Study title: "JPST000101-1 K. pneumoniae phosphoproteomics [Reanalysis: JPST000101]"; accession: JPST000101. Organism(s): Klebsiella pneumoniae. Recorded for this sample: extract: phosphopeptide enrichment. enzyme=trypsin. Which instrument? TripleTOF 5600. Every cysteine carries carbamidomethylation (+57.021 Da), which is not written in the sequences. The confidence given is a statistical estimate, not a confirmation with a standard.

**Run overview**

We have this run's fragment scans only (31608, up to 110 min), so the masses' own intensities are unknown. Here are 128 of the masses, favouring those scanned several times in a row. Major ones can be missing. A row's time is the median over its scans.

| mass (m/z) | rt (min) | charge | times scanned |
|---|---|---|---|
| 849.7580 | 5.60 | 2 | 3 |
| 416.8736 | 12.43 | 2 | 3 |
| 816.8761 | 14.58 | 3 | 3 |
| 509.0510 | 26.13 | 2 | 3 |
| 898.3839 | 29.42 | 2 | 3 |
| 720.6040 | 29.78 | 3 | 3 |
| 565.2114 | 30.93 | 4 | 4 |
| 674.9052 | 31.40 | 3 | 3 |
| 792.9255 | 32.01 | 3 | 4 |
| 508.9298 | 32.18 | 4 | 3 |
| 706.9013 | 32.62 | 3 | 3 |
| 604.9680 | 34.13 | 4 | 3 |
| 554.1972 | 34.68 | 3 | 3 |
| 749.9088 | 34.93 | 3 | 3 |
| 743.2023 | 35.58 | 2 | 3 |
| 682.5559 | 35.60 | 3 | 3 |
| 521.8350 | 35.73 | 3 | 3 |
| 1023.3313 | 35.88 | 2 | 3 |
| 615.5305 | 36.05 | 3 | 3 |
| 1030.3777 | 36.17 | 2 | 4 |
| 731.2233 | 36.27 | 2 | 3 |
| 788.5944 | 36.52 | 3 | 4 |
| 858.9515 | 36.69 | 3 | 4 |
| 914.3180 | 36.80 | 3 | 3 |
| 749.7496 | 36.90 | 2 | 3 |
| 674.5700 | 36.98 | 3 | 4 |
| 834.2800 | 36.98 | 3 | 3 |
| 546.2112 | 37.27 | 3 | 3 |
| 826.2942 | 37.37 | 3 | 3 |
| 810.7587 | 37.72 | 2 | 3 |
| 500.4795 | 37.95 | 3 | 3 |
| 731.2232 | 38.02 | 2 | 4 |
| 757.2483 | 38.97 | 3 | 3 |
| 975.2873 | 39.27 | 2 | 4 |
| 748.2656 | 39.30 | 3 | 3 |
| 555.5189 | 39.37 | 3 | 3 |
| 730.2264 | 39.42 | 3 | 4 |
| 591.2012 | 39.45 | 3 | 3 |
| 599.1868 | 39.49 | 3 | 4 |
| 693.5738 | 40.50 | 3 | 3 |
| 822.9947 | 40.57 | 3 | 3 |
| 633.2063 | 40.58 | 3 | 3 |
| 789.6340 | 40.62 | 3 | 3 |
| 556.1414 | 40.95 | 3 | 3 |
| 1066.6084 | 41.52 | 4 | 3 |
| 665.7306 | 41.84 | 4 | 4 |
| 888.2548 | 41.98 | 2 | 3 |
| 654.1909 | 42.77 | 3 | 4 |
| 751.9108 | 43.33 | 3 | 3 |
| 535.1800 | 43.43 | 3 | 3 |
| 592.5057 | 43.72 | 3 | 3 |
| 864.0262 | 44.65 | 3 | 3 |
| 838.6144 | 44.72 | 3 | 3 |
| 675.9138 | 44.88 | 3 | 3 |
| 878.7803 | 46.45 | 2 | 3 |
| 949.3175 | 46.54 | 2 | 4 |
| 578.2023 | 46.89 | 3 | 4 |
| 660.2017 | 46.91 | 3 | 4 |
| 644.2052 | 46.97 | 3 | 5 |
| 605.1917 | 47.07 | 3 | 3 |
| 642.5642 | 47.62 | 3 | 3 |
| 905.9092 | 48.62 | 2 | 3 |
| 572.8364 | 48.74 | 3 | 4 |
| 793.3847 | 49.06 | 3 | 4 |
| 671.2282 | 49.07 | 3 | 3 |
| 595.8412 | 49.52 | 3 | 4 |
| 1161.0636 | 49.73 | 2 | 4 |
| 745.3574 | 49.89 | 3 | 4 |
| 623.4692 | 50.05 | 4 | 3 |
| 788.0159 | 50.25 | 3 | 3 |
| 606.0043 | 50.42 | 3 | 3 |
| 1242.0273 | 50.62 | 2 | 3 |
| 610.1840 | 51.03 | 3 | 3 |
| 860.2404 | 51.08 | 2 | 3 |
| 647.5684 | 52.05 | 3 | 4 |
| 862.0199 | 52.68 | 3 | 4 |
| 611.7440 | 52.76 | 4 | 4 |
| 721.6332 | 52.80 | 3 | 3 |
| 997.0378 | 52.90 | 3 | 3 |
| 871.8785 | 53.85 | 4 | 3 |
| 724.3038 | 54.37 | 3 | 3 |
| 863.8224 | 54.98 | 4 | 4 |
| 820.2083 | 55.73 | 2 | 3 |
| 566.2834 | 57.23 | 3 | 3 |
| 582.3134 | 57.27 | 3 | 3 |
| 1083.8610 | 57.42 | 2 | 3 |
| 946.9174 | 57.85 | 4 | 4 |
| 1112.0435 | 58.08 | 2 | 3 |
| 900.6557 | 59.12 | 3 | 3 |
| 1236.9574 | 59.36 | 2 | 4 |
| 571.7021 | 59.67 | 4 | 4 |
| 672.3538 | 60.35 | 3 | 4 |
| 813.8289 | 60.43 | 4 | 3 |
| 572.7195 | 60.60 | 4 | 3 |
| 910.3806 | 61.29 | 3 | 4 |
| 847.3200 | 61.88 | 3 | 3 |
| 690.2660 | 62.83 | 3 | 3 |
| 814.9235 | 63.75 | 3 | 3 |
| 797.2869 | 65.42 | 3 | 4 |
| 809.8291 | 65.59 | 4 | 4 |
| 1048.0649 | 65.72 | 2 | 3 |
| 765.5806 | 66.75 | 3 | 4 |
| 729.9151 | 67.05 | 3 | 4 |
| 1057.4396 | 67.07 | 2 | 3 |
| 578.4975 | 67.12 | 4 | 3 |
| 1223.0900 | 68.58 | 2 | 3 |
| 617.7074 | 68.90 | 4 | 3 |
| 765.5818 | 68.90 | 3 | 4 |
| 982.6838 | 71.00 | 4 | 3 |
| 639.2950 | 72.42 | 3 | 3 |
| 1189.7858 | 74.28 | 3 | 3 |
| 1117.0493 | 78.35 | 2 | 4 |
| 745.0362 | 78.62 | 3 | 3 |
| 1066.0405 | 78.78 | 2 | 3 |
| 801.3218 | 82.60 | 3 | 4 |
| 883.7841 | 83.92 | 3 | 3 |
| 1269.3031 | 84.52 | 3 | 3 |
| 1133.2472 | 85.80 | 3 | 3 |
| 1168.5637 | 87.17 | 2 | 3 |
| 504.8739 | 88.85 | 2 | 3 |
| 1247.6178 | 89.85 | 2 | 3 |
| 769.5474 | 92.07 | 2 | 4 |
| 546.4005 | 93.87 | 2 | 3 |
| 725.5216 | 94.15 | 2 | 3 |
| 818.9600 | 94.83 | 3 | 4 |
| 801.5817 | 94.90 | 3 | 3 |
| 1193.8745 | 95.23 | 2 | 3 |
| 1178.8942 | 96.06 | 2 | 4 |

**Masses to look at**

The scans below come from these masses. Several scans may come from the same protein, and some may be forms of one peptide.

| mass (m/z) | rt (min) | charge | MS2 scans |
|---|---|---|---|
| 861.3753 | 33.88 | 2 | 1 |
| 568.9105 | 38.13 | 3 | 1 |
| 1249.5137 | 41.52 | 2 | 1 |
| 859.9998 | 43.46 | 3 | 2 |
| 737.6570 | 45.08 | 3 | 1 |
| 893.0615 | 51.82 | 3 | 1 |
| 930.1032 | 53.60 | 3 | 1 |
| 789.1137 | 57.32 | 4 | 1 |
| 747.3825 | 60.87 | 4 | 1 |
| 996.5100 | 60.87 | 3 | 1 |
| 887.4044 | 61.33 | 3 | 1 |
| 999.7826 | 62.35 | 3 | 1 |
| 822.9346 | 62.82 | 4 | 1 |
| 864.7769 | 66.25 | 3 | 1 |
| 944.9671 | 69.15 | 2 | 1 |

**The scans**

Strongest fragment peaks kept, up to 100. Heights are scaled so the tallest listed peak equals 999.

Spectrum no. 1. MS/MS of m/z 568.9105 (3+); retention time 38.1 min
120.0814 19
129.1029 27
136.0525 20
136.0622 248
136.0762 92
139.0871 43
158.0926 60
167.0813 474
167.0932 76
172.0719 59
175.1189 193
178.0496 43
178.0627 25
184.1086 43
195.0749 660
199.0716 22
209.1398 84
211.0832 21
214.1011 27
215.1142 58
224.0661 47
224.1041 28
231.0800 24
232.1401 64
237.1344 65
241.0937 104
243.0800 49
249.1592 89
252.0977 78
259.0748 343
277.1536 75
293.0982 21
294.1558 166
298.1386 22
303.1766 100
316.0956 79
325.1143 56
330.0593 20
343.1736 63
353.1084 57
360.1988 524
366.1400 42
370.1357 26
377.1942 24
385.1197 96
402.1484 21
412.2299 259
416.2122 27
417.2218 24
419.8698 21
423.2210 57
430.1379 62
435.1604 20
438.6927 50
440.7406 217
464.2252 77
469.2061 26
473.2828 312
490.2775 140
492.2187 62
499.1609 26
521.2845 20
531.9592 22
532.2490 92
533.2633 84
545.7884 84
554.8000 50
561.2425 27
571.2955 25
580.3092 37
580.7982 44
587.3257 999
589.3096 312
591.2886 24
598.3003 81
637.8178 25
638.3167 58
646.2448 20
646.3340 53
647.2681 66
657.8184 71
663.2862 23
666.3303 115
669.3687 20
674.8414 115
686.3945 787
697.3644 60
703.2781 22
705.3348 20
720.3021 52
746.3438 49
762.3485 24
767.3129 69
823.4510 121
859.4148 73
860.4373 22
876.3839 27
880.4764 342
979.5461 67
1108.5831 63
Assignment: (-17.03)-QM(+15.99)GNS(+79.97)EVGHVNLGAGR
Conf.: very strong, 99%
Protein: 2,3-bisphosphoglycerate-independent phosphoglycerate mutase (gpmM, A0AAW8AF86)
Matched peaks: 175.1189 y(1), 232.1401 y(2), 303.1766 y(3), 360.1988 y(4), 473.2828 y(5), 587.3257 y(6), 686.3945 y(7), 823.4510 y(8), 412.2299 y(8)^2, 880.4764 y(9), 440.7406 y(9)^2, 979.5461 y(10), 490.2775 y(10)^2, 1108.5831 y(11), 554.8000 y(11)^2, 259.0748 b(2), 316.0956 b(3), 430.1379 b(4), 158.0926 y(1)-NH3, 215.1142 y(2)-NH3, 343.1736 y(4)-NH3, 669.3687 y(7)-NH3, 545.7884 y(11)-H2O^2, 589.3096 y(12)-H3PO4^2, 646.3340 y(13)-H3PO4^2, 674.8414 y(14)-H3PO4^2, 195.0749 b(2)-CH4SO, 252.0977 b(3)-CH4SO, 366.1400 b(4)-CH4SO, 499.1609 b(5)-H3PO4, 231.0800 a(2), 172.0719 internal-GN, 209.1398 internal-HV-CO, 237.1344 internal-HV, 294.1558 internal-VGH

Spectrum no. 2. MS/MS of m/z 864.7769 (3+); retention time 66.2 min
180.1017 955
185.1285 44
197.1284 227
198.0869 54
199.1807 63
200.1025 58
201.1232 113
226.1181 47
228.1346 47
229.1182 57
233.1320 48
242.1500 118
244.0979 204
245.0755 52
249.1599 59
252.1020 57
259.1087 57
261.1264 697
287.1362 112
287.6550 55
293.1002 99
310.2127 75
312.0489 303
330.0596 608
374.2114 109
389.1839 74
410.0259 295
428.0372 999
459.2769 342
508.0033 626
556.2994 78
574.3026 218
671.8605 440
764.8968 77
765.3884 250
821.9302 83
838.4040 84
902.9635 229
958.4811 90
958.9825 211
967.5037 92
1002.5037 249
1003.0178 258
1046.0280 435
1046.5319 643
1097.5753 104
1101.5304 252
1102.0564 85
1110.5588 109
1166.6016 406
Assignment: LM(+15.99)LQSAQYIADEVGGVVLDDQRR
Conf.: strong, 90%
Protein: Cell division protein ZipA (zipA, A6TC48)
Matched peaks: 459.2769 y(3), 574.3026 y(4), 287.6550 y(4)^2, 671.8605 y(12)^2, 764.8968 y(14)^2, 902.9635 y(16)^2, 1002.5037 y(18)^2, 1046.0280 y(19)^2, 1166.6016 y(21)^2, 261.1264 b(2), 374.2114 b(3), 556.2994 y(4)-H2O, 1097.5753 y(10)-NH3, 958.4811 y(17)-NH3^2, 1101.5304 y(20)-NH3^2, 197.1284 b(2)-CH4SO, 310.2127 b(3)-CH4SO, 1046.5319 b(9)-H2O, 233.1320 a(2), 185.1285 internal-IA, 200.1025 internal-AQ, 201.1232 internal-EV-CO, 229.1182 internal-EV, 242.1500 internal-LQ, 245.0755 internal-DE, 287.1362 internal-QSA, 389.1839 internal-M(+15.99)LQ

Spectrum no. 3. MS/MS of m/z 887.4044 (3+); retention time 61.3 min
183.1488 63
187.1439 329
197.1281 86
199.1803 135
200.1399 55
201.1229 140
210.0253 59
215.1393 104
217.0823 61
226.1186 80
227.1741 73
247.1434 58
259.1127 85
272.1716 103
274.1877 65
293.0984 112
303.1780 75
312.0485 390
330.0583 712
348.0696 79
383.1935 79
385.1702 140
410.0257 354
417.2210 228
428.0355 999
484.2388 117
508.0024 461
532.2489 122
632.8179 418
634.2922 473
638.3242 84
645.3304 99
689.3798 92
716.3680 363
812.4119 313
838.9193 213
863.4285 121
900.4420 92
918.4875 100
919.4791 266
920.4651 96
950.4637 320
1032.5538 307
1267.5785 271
Assignment: VTDSVVSVDSDVECSMSFAIDNQR
Conf.: strong, 90%
Protein: Large ribosomal RNA subunit accumulation protein YceD (yceD, A0A927DA52)
Matched peaks: 303.1780 y(2), 417.2210 y(3), 532.2489 y(4), 645.3304 y(5), 716.3680 y(6), 863.4285 y(7), 950.4637 y(8), 201.1229 b(2), 385.1702 b(4)-H2O, 484.2388 b(5)-H2O

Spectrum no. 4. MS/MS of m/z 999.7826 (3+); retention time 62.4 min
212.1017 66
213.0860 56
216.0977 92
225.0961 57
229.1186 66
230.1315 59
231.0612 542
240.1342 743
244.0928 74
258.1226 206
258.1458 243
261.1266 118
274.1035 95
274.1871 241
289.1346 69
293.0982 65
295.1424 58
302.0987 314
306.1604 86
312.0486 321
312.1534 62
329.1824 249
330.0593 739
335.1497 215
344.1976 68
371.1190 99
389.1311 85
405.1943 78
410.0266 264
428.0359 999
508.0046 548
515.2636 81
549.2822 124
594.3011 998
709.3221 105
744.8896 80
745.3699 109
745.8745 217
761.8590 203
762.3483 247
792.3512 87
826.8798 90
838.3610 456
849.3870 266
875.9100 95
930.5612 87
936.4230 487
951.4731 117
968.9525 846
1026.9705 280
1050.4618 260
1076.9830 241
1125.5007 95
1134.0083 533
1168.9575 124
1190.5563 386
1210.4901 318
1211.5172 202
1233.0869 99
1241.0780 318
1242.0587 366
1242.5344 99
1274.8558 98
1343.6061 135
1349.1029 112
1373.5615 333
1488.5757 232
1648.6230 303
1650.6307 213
Assignment: DDASQTLNTDWVEWNRLDEDQQYR
Conf.: very strong, 99%
Protein: Outer membrane protein assembly factor BamC (nlpB, A6TCA0)
Matched peaks: 594.3011 y(4), 709.3221 y(5), 838.3610 y(6), 761.8590 y(11)^2, 875.9100 y(13)^2, 968.9525 y(14)^2, 1076.9830 y(16)^2, 1134.0083 y(17)^2, 1190.5563 y(18)^2, 1241.0780 y(19)^2, 231.0612 b(2), 302.0987 b(3), 389.1311 b(4), 1125.5007 y(17)-NH3^2, 371.1190 b(4)-H2O, 274.1035 a(3), 329.1824 internal-TLN

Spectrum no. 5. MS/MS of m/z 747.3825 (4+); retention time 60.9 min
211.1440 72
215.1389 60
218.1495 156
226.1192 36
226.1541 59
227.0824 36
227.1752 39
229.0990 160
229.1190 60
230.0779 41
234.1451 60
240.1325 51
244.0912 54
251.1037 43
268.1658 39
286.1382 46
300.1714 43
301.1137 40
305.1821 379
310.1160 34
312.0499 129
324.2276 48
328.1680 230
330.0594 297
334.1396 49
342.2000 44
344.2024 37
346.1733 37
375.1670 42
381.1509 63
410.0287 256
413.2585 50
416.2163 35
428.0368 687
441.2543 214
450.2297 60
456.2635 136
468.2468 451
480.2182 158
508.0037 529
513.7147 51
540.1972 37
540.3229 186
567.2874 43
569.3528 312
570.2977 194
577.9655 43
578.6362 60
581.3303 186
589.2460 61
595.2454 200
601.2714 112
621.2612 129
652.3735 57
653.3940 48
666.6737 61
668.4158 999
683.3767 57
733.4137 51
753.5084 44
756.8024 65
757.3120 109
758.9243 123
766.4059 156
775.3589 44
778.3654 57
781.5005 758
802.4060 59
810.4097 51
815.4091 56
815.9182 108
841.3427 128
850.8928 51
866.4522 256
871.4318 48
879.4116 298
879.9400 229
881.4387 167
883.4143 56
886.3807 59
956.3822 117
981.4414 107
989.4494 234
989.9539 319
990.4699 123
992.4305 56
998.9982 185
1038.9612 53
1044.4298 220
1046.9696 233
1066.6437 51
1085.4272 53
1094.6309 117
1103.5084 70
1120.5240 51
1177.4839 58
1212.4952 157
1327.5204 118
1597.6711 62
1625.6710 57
Assignment: KPMVLVILDGYGYREDQQDNAIYSAK
Conf.: very strong, 99%
Protein: 2,3-bisphosphoglycerate-independent phosphoglycerate mutase (gpmM, A0AAW8AF86)
Matched peaks: 218.1495 y(2), 305.1821 y(3), 468.2468 y(4), 581.3303 y(5), 652.3735 y(6), 766.4059 y(7), 881.4387 y(8), 850.8928 y(14)^2, 879.4116 y(15)^2, 989.4494 y(17)^2, 1046.9696 y(18)^2, 1103.5084 y(19)^2, 226.1541 b(2), 456.2635 b(4), 569.3528 b(5), 668.4158 b(6), 781.5005 b(7), 1066.6437 b(10), 450.2297 y(4)-H2O, 1120.5240 y(10)-NH3, 753.5084 a(7), 286.1382 internal-LDG, 301.1137 internal-DNA, 328.1680 internal-PMV, 342.2000 internal-ILD, 344.2024 internal-MVL, 441.2543 internal-PMVL, 540.3229 internal-PMVLV, 989.9539 y(17)^2 13C

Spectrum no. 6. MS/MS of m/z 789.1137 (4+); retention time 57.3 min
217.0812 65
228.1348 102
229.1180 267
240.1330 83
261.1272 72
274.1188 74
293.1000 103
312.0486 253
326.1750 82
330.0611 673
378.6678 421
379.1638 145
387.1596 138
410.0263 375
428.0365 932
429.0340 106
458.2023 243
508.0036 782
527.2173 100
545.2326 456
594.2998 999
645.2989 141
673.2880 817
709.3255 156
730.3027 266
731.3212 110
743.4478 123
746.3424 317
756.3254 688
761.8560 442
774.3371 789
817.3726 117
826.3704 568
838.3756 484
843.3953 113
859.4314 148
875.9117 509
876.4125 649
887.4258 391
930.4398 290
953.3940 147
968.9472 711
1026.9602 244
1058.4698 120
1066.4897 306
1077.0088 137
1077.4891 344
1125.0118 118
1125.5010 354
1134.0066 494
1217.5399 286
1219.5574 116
Against scan 4, this peptide measures about 156.10 Da heavier. Recurring here: that scan's y(4), y(5), y(6), y(11)^2, y(13)^2, y(14)^2 and y(17)^2. Shifted by that mass: that scan's b(2) to 387.1596 (b(3) here), b(3) to 458.2023 (b(4) here), b(4) to 545.2326 (b(5) here).
Assignment: RDDASQTLNTDWVEWNRLDEDQQYR
Conf.: very strong, 99%
Protein: Outer membrane protein assembly factor BamC (nlpB, A6TCA0)
Matched peaks: 594.2998 y(4), 709.3255 y(5), 838.3756 y(6), 953.3940 y(7), 1066.4897 y(8), 761.8560 y(11)^2, 826.3704 y(12)^2, 875.9117 y(13)^2, 968.9472 y(14)^2, 1077.0088 y(16)^2, 1134.0066 y(17)^2, 387.1596 b(3), 458.2023 b(4), 545.2326 b(5), 673.2880 b(6), 774.3371 b(7), 887.4258 b(8), 1217.5399 b(11), 817.3726 y(12)-H2O^2, 1125.0118 y(17)-H2O^2, 1125.5010 y(17)-NH3^2, 527.2173 b(5)-H2O, 756.3254 b(7)-H2O, 378.6678 b(7)-H2O^2, 379.1638 b(7)-NH3^2, 645.2989 a(6), 746.3424 a(7), 859.4314 a(8), 217.0812 internal-TD, 228.1348 internal-LN, 229.1180 internal-VE, 876.4125 y(13)^2 13C

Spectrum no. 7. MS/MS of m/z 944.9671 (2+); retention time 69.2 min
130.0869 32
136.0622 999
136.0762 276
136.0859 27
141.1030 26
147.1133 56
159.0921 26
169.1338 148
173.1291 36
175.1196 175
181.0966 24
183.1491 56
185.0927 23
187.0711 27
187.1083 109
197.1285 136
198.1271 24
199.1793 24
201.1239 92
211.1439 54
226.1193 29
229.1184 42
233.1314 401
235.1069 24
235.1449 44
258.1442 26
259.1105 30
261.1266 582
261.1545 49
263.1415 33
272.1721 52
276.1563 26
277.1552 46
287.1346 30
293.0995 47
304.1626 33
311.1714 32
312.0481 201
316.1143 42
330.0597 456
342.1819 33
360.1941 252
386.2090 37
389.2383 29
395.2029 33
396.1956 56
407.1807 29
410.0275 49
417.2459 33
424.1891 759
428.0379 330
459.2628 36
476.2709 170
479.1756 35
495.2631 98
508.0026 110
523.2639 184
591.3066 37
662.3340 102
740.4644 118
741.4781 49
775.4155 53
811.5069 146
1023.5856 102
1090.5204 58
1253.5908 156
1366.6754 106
Assignment: M(+15.99)LYVIYAEDIADSLEK
Conf.: very strong, 99%
Protein: YciL protein (yciI, A0A377X944)
Matched peaks: 147.1133 y(1), 276.1563 y(2), 389.2383 y(3), 476.2709 y(4), 591.3066 y(5), 662.3340 y(6), 775.4155 y(7), 1090.5204 y(10), 1253.5908 y(11), 1366.6754 y(12), 261.1266 b(2), 424.1891 b(3), 523.2639 b(4), 130.0869 y(1)-NH3, 258.1442 y(2)-H2O, 197.1285 b(2)-CH4SO, 360.1941 b(3)-CH4SO, 459.2628 b(4)-CH4SO, 233.1314 a(2), 396.1956 a(3), 495.2631 a(4), 316.1143 internal-AED, 479.1756 internal-YAED, 136.0762 immonium Y

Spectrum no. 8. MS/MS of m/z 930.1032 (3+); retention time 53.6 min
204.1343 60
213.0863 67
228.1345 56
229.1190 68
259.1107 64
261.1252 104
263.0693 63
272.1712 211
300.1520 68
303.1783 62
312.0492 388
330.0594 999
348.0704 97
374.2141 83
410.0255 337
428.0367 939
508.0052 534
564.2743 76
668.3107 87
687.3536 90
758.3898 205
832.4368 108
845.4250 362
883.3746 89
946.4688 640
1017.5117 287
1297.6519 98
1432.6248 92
Assignment: YSTAM(+15.99)LNVISEGLDM(+15.99)NATSAQNAAQR
Conf.: strong, 90%
Protein: Outer membrane protein assembly factor BamC (nlpB, A6TCA0)
Matched peaks: 303.1783 y(2), 374.2141 y(3), 687.3536 y(6), 758.3898 y(7), 845.4250 y(8), 946.4688 y(9), 1017.5117 y(10)

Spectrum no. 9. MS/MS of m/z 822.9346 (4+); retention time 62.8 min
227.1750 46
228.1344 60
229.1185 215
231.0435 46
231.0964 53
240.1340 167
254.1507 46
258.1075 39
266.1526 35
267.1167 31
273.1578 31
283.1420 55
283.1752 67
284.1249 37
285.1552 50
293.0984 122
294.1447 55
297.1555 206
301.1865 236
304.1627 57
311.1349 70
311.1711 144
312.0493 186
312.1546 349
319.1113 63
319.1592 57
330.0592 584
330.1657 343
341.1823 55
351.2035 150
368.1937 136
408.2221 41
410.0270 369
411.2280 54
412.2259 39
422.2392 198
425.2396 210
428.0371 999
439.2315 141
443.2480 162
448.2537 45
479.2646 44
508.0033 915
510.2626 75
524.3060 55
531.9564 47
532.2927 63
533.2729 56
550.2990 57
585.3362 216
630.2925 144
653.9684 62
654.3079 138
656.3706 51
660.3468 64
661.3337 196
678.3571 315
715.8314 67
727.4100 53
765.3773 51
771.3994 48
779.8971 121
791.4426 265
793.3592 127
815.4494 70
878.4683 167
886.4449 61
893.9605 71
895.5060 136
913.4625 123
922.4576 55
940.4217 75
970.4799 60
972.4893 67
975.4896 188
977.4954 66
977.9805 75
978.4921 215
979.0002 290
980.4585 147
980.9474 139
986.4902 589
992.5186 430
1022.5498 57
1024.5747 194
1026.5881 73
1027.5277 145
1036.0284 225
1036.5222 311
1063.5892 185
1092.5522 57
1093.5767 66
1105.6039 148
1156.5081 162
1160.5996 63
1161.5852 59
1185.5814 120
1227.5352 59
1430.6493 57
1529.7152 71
Assignment: ETVIVMNVAAHHGAQLNGEVLINSIQQAGFK
Conf.: strong, 90%
Protein: Cell division protein ZipA (zipA, A6TC48)
Matched peaks: 351.2035 y(3), 422.2392 y(4), 550.2990 y(5), 678.3571 y(6), 791.4426 y(7), 878.4683 y(8), 992.5186 y(9), 1105.6039 y(10), 231.0964 b(2), 330.1657 b(3), 443.2480 b(4), 779.8971 b(15)^2, 986.4902 b(19)^2, 1036.0284 b(20)^2, 1092.5522 b(21)^2, 533.2729 y(5)-NH3, 661.3337 y(6)-NH3, 975.4896 y(9)-NH3, 312.1546 b(3)-H2O, 425.2396 b(4)-H2O, 524.3060 b(5)-H2O, 913.4625 b(18)-NH3^2, 977.4954 b(19)-H2O^2, 977.9805 b(19)-NH3^2, 285.1552 internal-NVA, 1036.5222 b(20)^2 13C

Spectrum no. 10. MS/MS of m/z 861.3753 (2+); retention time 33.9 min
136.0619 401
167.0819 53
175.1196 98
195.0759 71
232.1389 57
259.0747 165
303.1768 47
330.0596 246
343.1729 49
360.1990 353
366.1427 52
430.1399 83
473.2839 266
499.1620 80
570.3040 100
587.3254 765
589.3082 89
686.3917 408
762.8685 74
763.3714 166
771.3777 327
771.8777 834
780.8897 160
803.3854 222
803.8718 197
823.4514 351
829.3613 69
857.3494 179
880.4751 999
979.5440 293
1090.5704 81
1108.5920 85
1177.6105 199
Against scan 1, the neutral mass is about 17.03 Da heavier. The peaks in common include scan 1's y(4), y(5), y(6), y(7), y(8), y(9), y(10) and y(11).
Assignment: QM(+15.99)GNS(+79.97)EVGHVNLGAGR
Conf.: very strong, 99%
Protein: 2,3-bisphosphoglycerate-independent phosphoglycerate mutase (gpmM, A0AAW8AF86)
Matched peaks: 175.1196 y(1), 232.1389 y(2), 303.1768 y(3), 360.1990 y(4), 473.2839 y(5), 587.3254 y(6), 686.3917 y(7), 823.4514 y(8), 880.4751 y(9), 979.5440 y(10), 1108.5920 y(11), 343.1729 y(4)-NH3, 570.3040 y(6)-NH3, 1090.5704 y(11)-H2O, 1177.6105 y(12)-H3PO4, 589.3082 y(12)-H3PO4^2, 259.0747 b(2)-NH3, 430.1399 b(4)-NH3

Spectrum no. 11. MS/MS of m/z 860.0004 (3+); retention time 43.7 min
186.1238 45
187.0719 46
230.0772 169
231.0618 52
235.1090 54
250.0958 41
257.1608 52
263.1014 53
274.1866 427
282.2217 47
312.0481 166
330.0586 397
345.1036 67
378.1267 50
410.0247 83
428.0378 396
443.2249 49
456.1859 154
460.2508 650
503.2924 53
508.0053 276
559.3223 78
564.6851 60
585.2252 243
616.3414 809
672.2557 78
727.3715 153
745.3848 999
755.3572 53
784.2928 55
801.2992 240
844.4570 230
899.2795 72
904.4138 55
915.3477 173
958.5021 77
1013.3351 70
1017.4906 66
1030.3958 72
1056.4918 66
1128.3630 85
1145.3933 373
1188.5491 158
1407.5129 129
Assignment: S(+79.97)RDDESENDDFDDNVEGVGEVR
Conf.: very strong, 98%
Protein: Cell division protein ZipA (zipA, A6TC48)
Matched peaks: 274.1866 y(2), 460.2508 y(4), 559.3223 y(5), 616.3414 y(6), 745.3848 y(7), 844.4570 y(8), 958.5021 y(9), 1188.5491 y(11), 899.2795 b(7), 1013.3351 b(8), 1128.3630 b(9), 564.6851 b(9)^2, 257.1608 y(2)-NH3, 443.2249 y(4)-NH3, 727.3715 y(7)-H2O, 1056.4918 y(10)-NH3, 456.1859 b(4)-H3PO4, 585.2252 b(5)-H3PO4, 672.2557 b(6)-H3PO4, 801.2992 b(7)-H3PO4, 915.3477 b(8)-H3PO4, 1145.3933 b(10)-H3PO4, 1407.5129 b(12)-H3PO4, 187.0719 internal-EG, 230.0772 internal-ND, 231.0618 internal-DD, 235.1090 internal-DF-CO, 263.1014 internal-DF, 345.1036 internal-NDD

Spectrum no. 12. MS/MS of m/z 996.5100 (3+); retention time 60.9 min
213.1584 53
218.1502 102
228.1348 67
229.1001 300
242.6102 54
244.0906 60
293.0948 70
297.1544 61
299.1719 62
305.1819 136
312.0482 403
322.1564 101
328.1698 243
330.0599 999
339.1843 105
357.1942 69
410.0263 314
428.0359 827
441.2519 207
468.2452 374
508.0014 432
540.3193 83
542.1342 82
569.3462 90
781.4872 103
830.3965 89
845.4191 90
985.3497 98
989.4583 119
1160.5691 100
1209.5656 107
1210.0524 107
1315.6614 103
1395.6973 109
Assignment: KPMVLVILDGYGYREDQQDNAIYSAK selected as M+1
Conf.: strong, 90%
Protein: 2,3-bisphosphoglycerate-independent phosphoglycerate mutase (gpmM, A0AAW8AF86)
Matched peaks: 218.1502 y(2), 305.1819 y(3), 468.2452 y(4), 989.4583 y(17)^2, 1209.5656 y(21)^2, 1315.6614 y(23)^2, 357.1942 b(3), 569.3462 b(5), 781.4872 b(7), 339.1843 b(3)-H2O, 299.1719 internal-NAI, 328.1698 internal-PMV, 441.2519 internal-PMVL, 540.3193 internal-PMVLV

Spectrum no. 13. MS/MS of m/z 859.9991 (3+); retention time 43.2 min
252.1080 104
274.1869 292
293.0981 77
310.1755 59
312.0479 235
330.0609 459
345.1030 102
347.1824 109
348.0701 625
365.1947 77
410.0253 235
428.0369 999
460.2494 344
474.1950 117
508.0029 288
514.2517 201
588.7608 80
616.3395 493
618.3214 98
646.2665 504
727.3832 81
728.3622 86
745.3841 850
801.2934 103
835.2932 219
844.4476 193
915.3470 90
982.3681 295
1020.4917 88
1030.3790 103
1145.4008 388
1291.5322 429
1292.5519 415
The same precursor as scan 11. A modification may sit on another residue here, which would move the fragments between the two sites. The peaks in common include scan 11's y(2), y(4), y(6), y(7) and y(8).
Assignment: SRDDES(+79.97)ENDDFDDNVEGVGEVR
Conf.: moderate, 75%
Lower-ranked matches: S(+79.97)RDDESENDDFDDNVEGVGEVR (very weak, 15%)
The peaks do not settle the modification site.
Protein: Cell division protein ZipA (zipA, A6TC48)
Matched peaks (best match): 274.1869 y(2), 460.2494 y(4), 616.3395 y(6), 745.3841 y(7), 844.4476 y(8), 474.1950 b(4), 728.3622 y(7)-NH3, 801.2934 b(7)-H3PO4, 915.3470 b(8)-H3PO4, 1030.3790 b(9)-H3PO4, 1145.4008 b(10)-H3PO4, 345.1030 internal-NDD

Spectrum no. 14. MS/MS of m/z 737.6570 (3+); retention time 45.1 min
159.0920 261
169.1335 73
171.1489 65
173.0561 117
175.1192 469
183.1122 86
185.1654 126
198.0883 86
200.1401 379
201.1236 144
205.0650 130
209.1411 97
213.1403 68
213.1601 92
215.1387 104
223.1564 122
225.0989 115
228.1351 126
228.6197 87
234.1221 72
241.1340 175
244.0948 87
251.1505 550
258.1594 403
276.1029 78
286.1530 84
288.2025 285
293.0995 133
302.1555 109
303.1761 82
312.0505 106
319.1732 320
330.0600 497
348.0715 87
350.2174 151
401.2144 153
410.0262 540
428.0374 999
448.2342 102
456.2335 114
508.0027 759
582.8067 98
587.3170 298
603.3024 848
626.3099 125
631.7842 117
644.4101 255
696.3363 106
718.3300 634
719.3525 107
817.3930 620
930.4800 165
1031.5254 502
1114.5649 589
Assignment: GDAGM(+15.99)FDVSHM(+15.99)TIVDFHGSR
Conf.: very strong, 99%
Protein: Aminomethyltransferase (gcvT, A6TDR7)
Matched peaks: 175.1192 y(1), 319.1732 y(3), 456.2335 y(4), 228.6197 y(4)^2, 603.3024 y(5), 302.1555 y(5)^2, 718.3300 y(6), 817.3930 y(7), 930.4800 y(8), 1031.5254 y(9), 173.0561 b(2), 244.0948 b(3), 1114.5649 y(10)-CH4SO, 276.1029 internal-AGM(+15.99)

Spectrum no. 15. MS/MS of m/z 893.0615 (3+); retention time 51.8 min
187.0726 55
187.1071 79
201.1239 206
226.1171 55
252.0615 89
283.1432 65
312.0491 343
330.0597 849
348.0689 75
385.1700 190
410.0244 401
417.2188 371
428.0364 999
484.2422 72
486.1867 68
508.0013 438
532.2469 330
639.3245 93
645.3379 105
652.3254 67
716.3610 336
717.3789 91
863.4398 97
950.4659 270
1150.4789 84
Assignment: VTDSVVSVDSDVECSM(+15.99)SFAIDNQR selected as M+1
Conf.: strong, 90%
Protein: Large ribosomal RNA subunit accumulation protein YceD (yceD, A0A927DA52)
Matched peaks: 417.2188 y(3), 532.2469 y(4), 645.3379 y(5), 716.3610 y(6), 863.4398 y(7), 950.4659 y(8), 201.1239 b(2), 385.1700 b(4)-H2O, 484.2422 b(5)-H2O

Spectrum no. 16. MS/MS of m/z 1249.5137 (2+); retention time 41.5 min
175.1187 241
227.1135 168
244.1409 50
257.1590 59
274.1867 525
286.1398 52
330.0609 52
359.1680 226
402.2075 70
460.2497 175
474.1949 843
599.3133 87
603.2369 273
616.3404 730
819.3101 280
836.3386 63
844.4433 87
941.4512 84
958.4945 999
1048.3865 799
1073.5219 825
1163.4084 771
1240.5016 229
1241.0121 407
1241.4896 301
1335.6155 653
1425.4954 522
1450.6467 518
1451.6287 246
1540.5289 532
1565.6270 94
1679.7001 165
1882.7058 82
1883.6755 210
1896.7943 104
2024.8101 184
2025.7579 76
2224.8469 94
Compared with scan 11, this peptide measures about 79.97 Da lighter. Recurring here: scan 11's y(2), y(4), y(6), y(8) and y(9). Moved by the same mass: that scan's b(7) to 819.3101, b(9) to 1048.3865.
Assignment: SRDDESENDDFDDNVEGVGEVR
Conf.: very strong, 99%
Protein: Cell division protein ZipA (zipA, A6TC48)
Matched peaks: 175.1187 y(1), 274.1867 y(2), 460.2497 y(4), 616.3404 y(6), 844.4433 y(8), 958.4945 y(9), 1073.5219 y(10), 1335.6155 y(12), 1450.6467 y(13), 1679.7001 y(15), 2024.8101 y(18), 244.1409 b(2), 359.1680 b(3), 474.1949 b(4), 603.2369 b(5), 819.3101 b(7), 1048.3865 b(9), 1163.4084 b(10), 1425.4954 b(12), 1540.5289 b(13), 1882.7058 b(16), 2224.8469 b(20), 257.1590 y(2)-NH3, 599.3133 y(6)-NH3, 227.1135 b(2)-NH3, 1240.5016 precursor-H2O^2, 1241.0121 precursor-NH3^2, 286.1398 internal-VEG

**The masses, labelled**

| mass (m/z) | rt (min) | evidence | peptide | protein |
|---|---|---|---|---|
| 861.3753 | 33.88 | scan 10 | QM(+15.99)GNS(+79.97)EVGHVNLGAGR | gpmM |
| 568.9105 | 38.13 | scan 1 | (-17.03)-QM(+15.99)GNS(+79.97)EVGHVNLGAGR | gpmM |
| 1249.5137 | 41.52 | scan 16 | SRDDESENDDFDDNVEGVGEVR | zipA |
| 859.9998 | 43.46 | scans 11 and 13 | S(+79.97)RDDESENDDFDDNVEGVGEVR | zipA |
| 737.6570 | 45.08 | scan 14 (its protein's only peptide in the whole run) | GDAGM(+15.99)FDVSHM(+15.99)TIVDFHGSR | gcvT (rests on one peptide) |
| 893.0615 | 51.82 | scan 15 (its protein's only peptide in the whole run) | VTDSVVSVDSDVECSM(+15.99)SFAIDNQR selected as M+1 | yceD (rests on one peptide) |
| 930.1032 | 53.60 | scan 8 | YSTAM(+15.99)LNVISEGLDM(+15.99)NATSAQNAAQR | nlpB |
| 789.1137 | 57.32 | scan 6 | RDDASQTLNTDWVEWNRLDEDQQYR | nlpB |
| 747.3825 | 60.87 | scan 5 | KPMVLVILDGYGYREDQQDNAIYSAK | gpmM |
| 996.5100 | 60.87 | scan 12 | KPMVLVILDGYGYREDQQDNAIYSAK selected as M+1 | gpmM |
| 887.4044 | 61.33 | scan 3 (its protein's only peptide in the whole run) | VTDSVVSVDSDVECSMSFAIDNQR | yceD (rests on one peptide) |
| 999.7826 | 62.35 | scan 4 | DDASQTLNTDWVEWNRLDEDQQYR | nlpB |
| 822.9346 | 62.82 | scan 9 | ETVIVMNVAAHHGAQLNGEVLINSIQQAGFK | zipA |
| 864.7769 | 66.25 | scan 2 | LM(+15.99)LQSAQYIADEVGGVVLDDQRR | zipA |
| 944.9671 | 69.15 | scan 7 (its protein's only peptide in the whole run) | M(+15.99)LYVIYAEDIADSLEK | yciI (rests on one peptide) |

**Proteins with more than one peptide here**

- Scans 1, 5, 10 and 12: 2 peptides of 2,3-bisphosphoglycerate-independent phosphoglycerate mutase (gpmM, A0AAW8AF86). These scans cover residues 6-31 and 60-75 of its 514 residues.
- Scans 2, 9, 11, 13 and 16: 3 peptides of Cell division protein ZipA (zipA, A6TC48). These scans cover residues 46-67, 216-246 and 309-331 of its 353 residues.
- Scans 4, 6 and 8: 3 peptides of Outer membrane protein assembly factor BamC (nlpB, A6TCA0). These scans cover residues 134-158 and 197-222 of its 344 residues.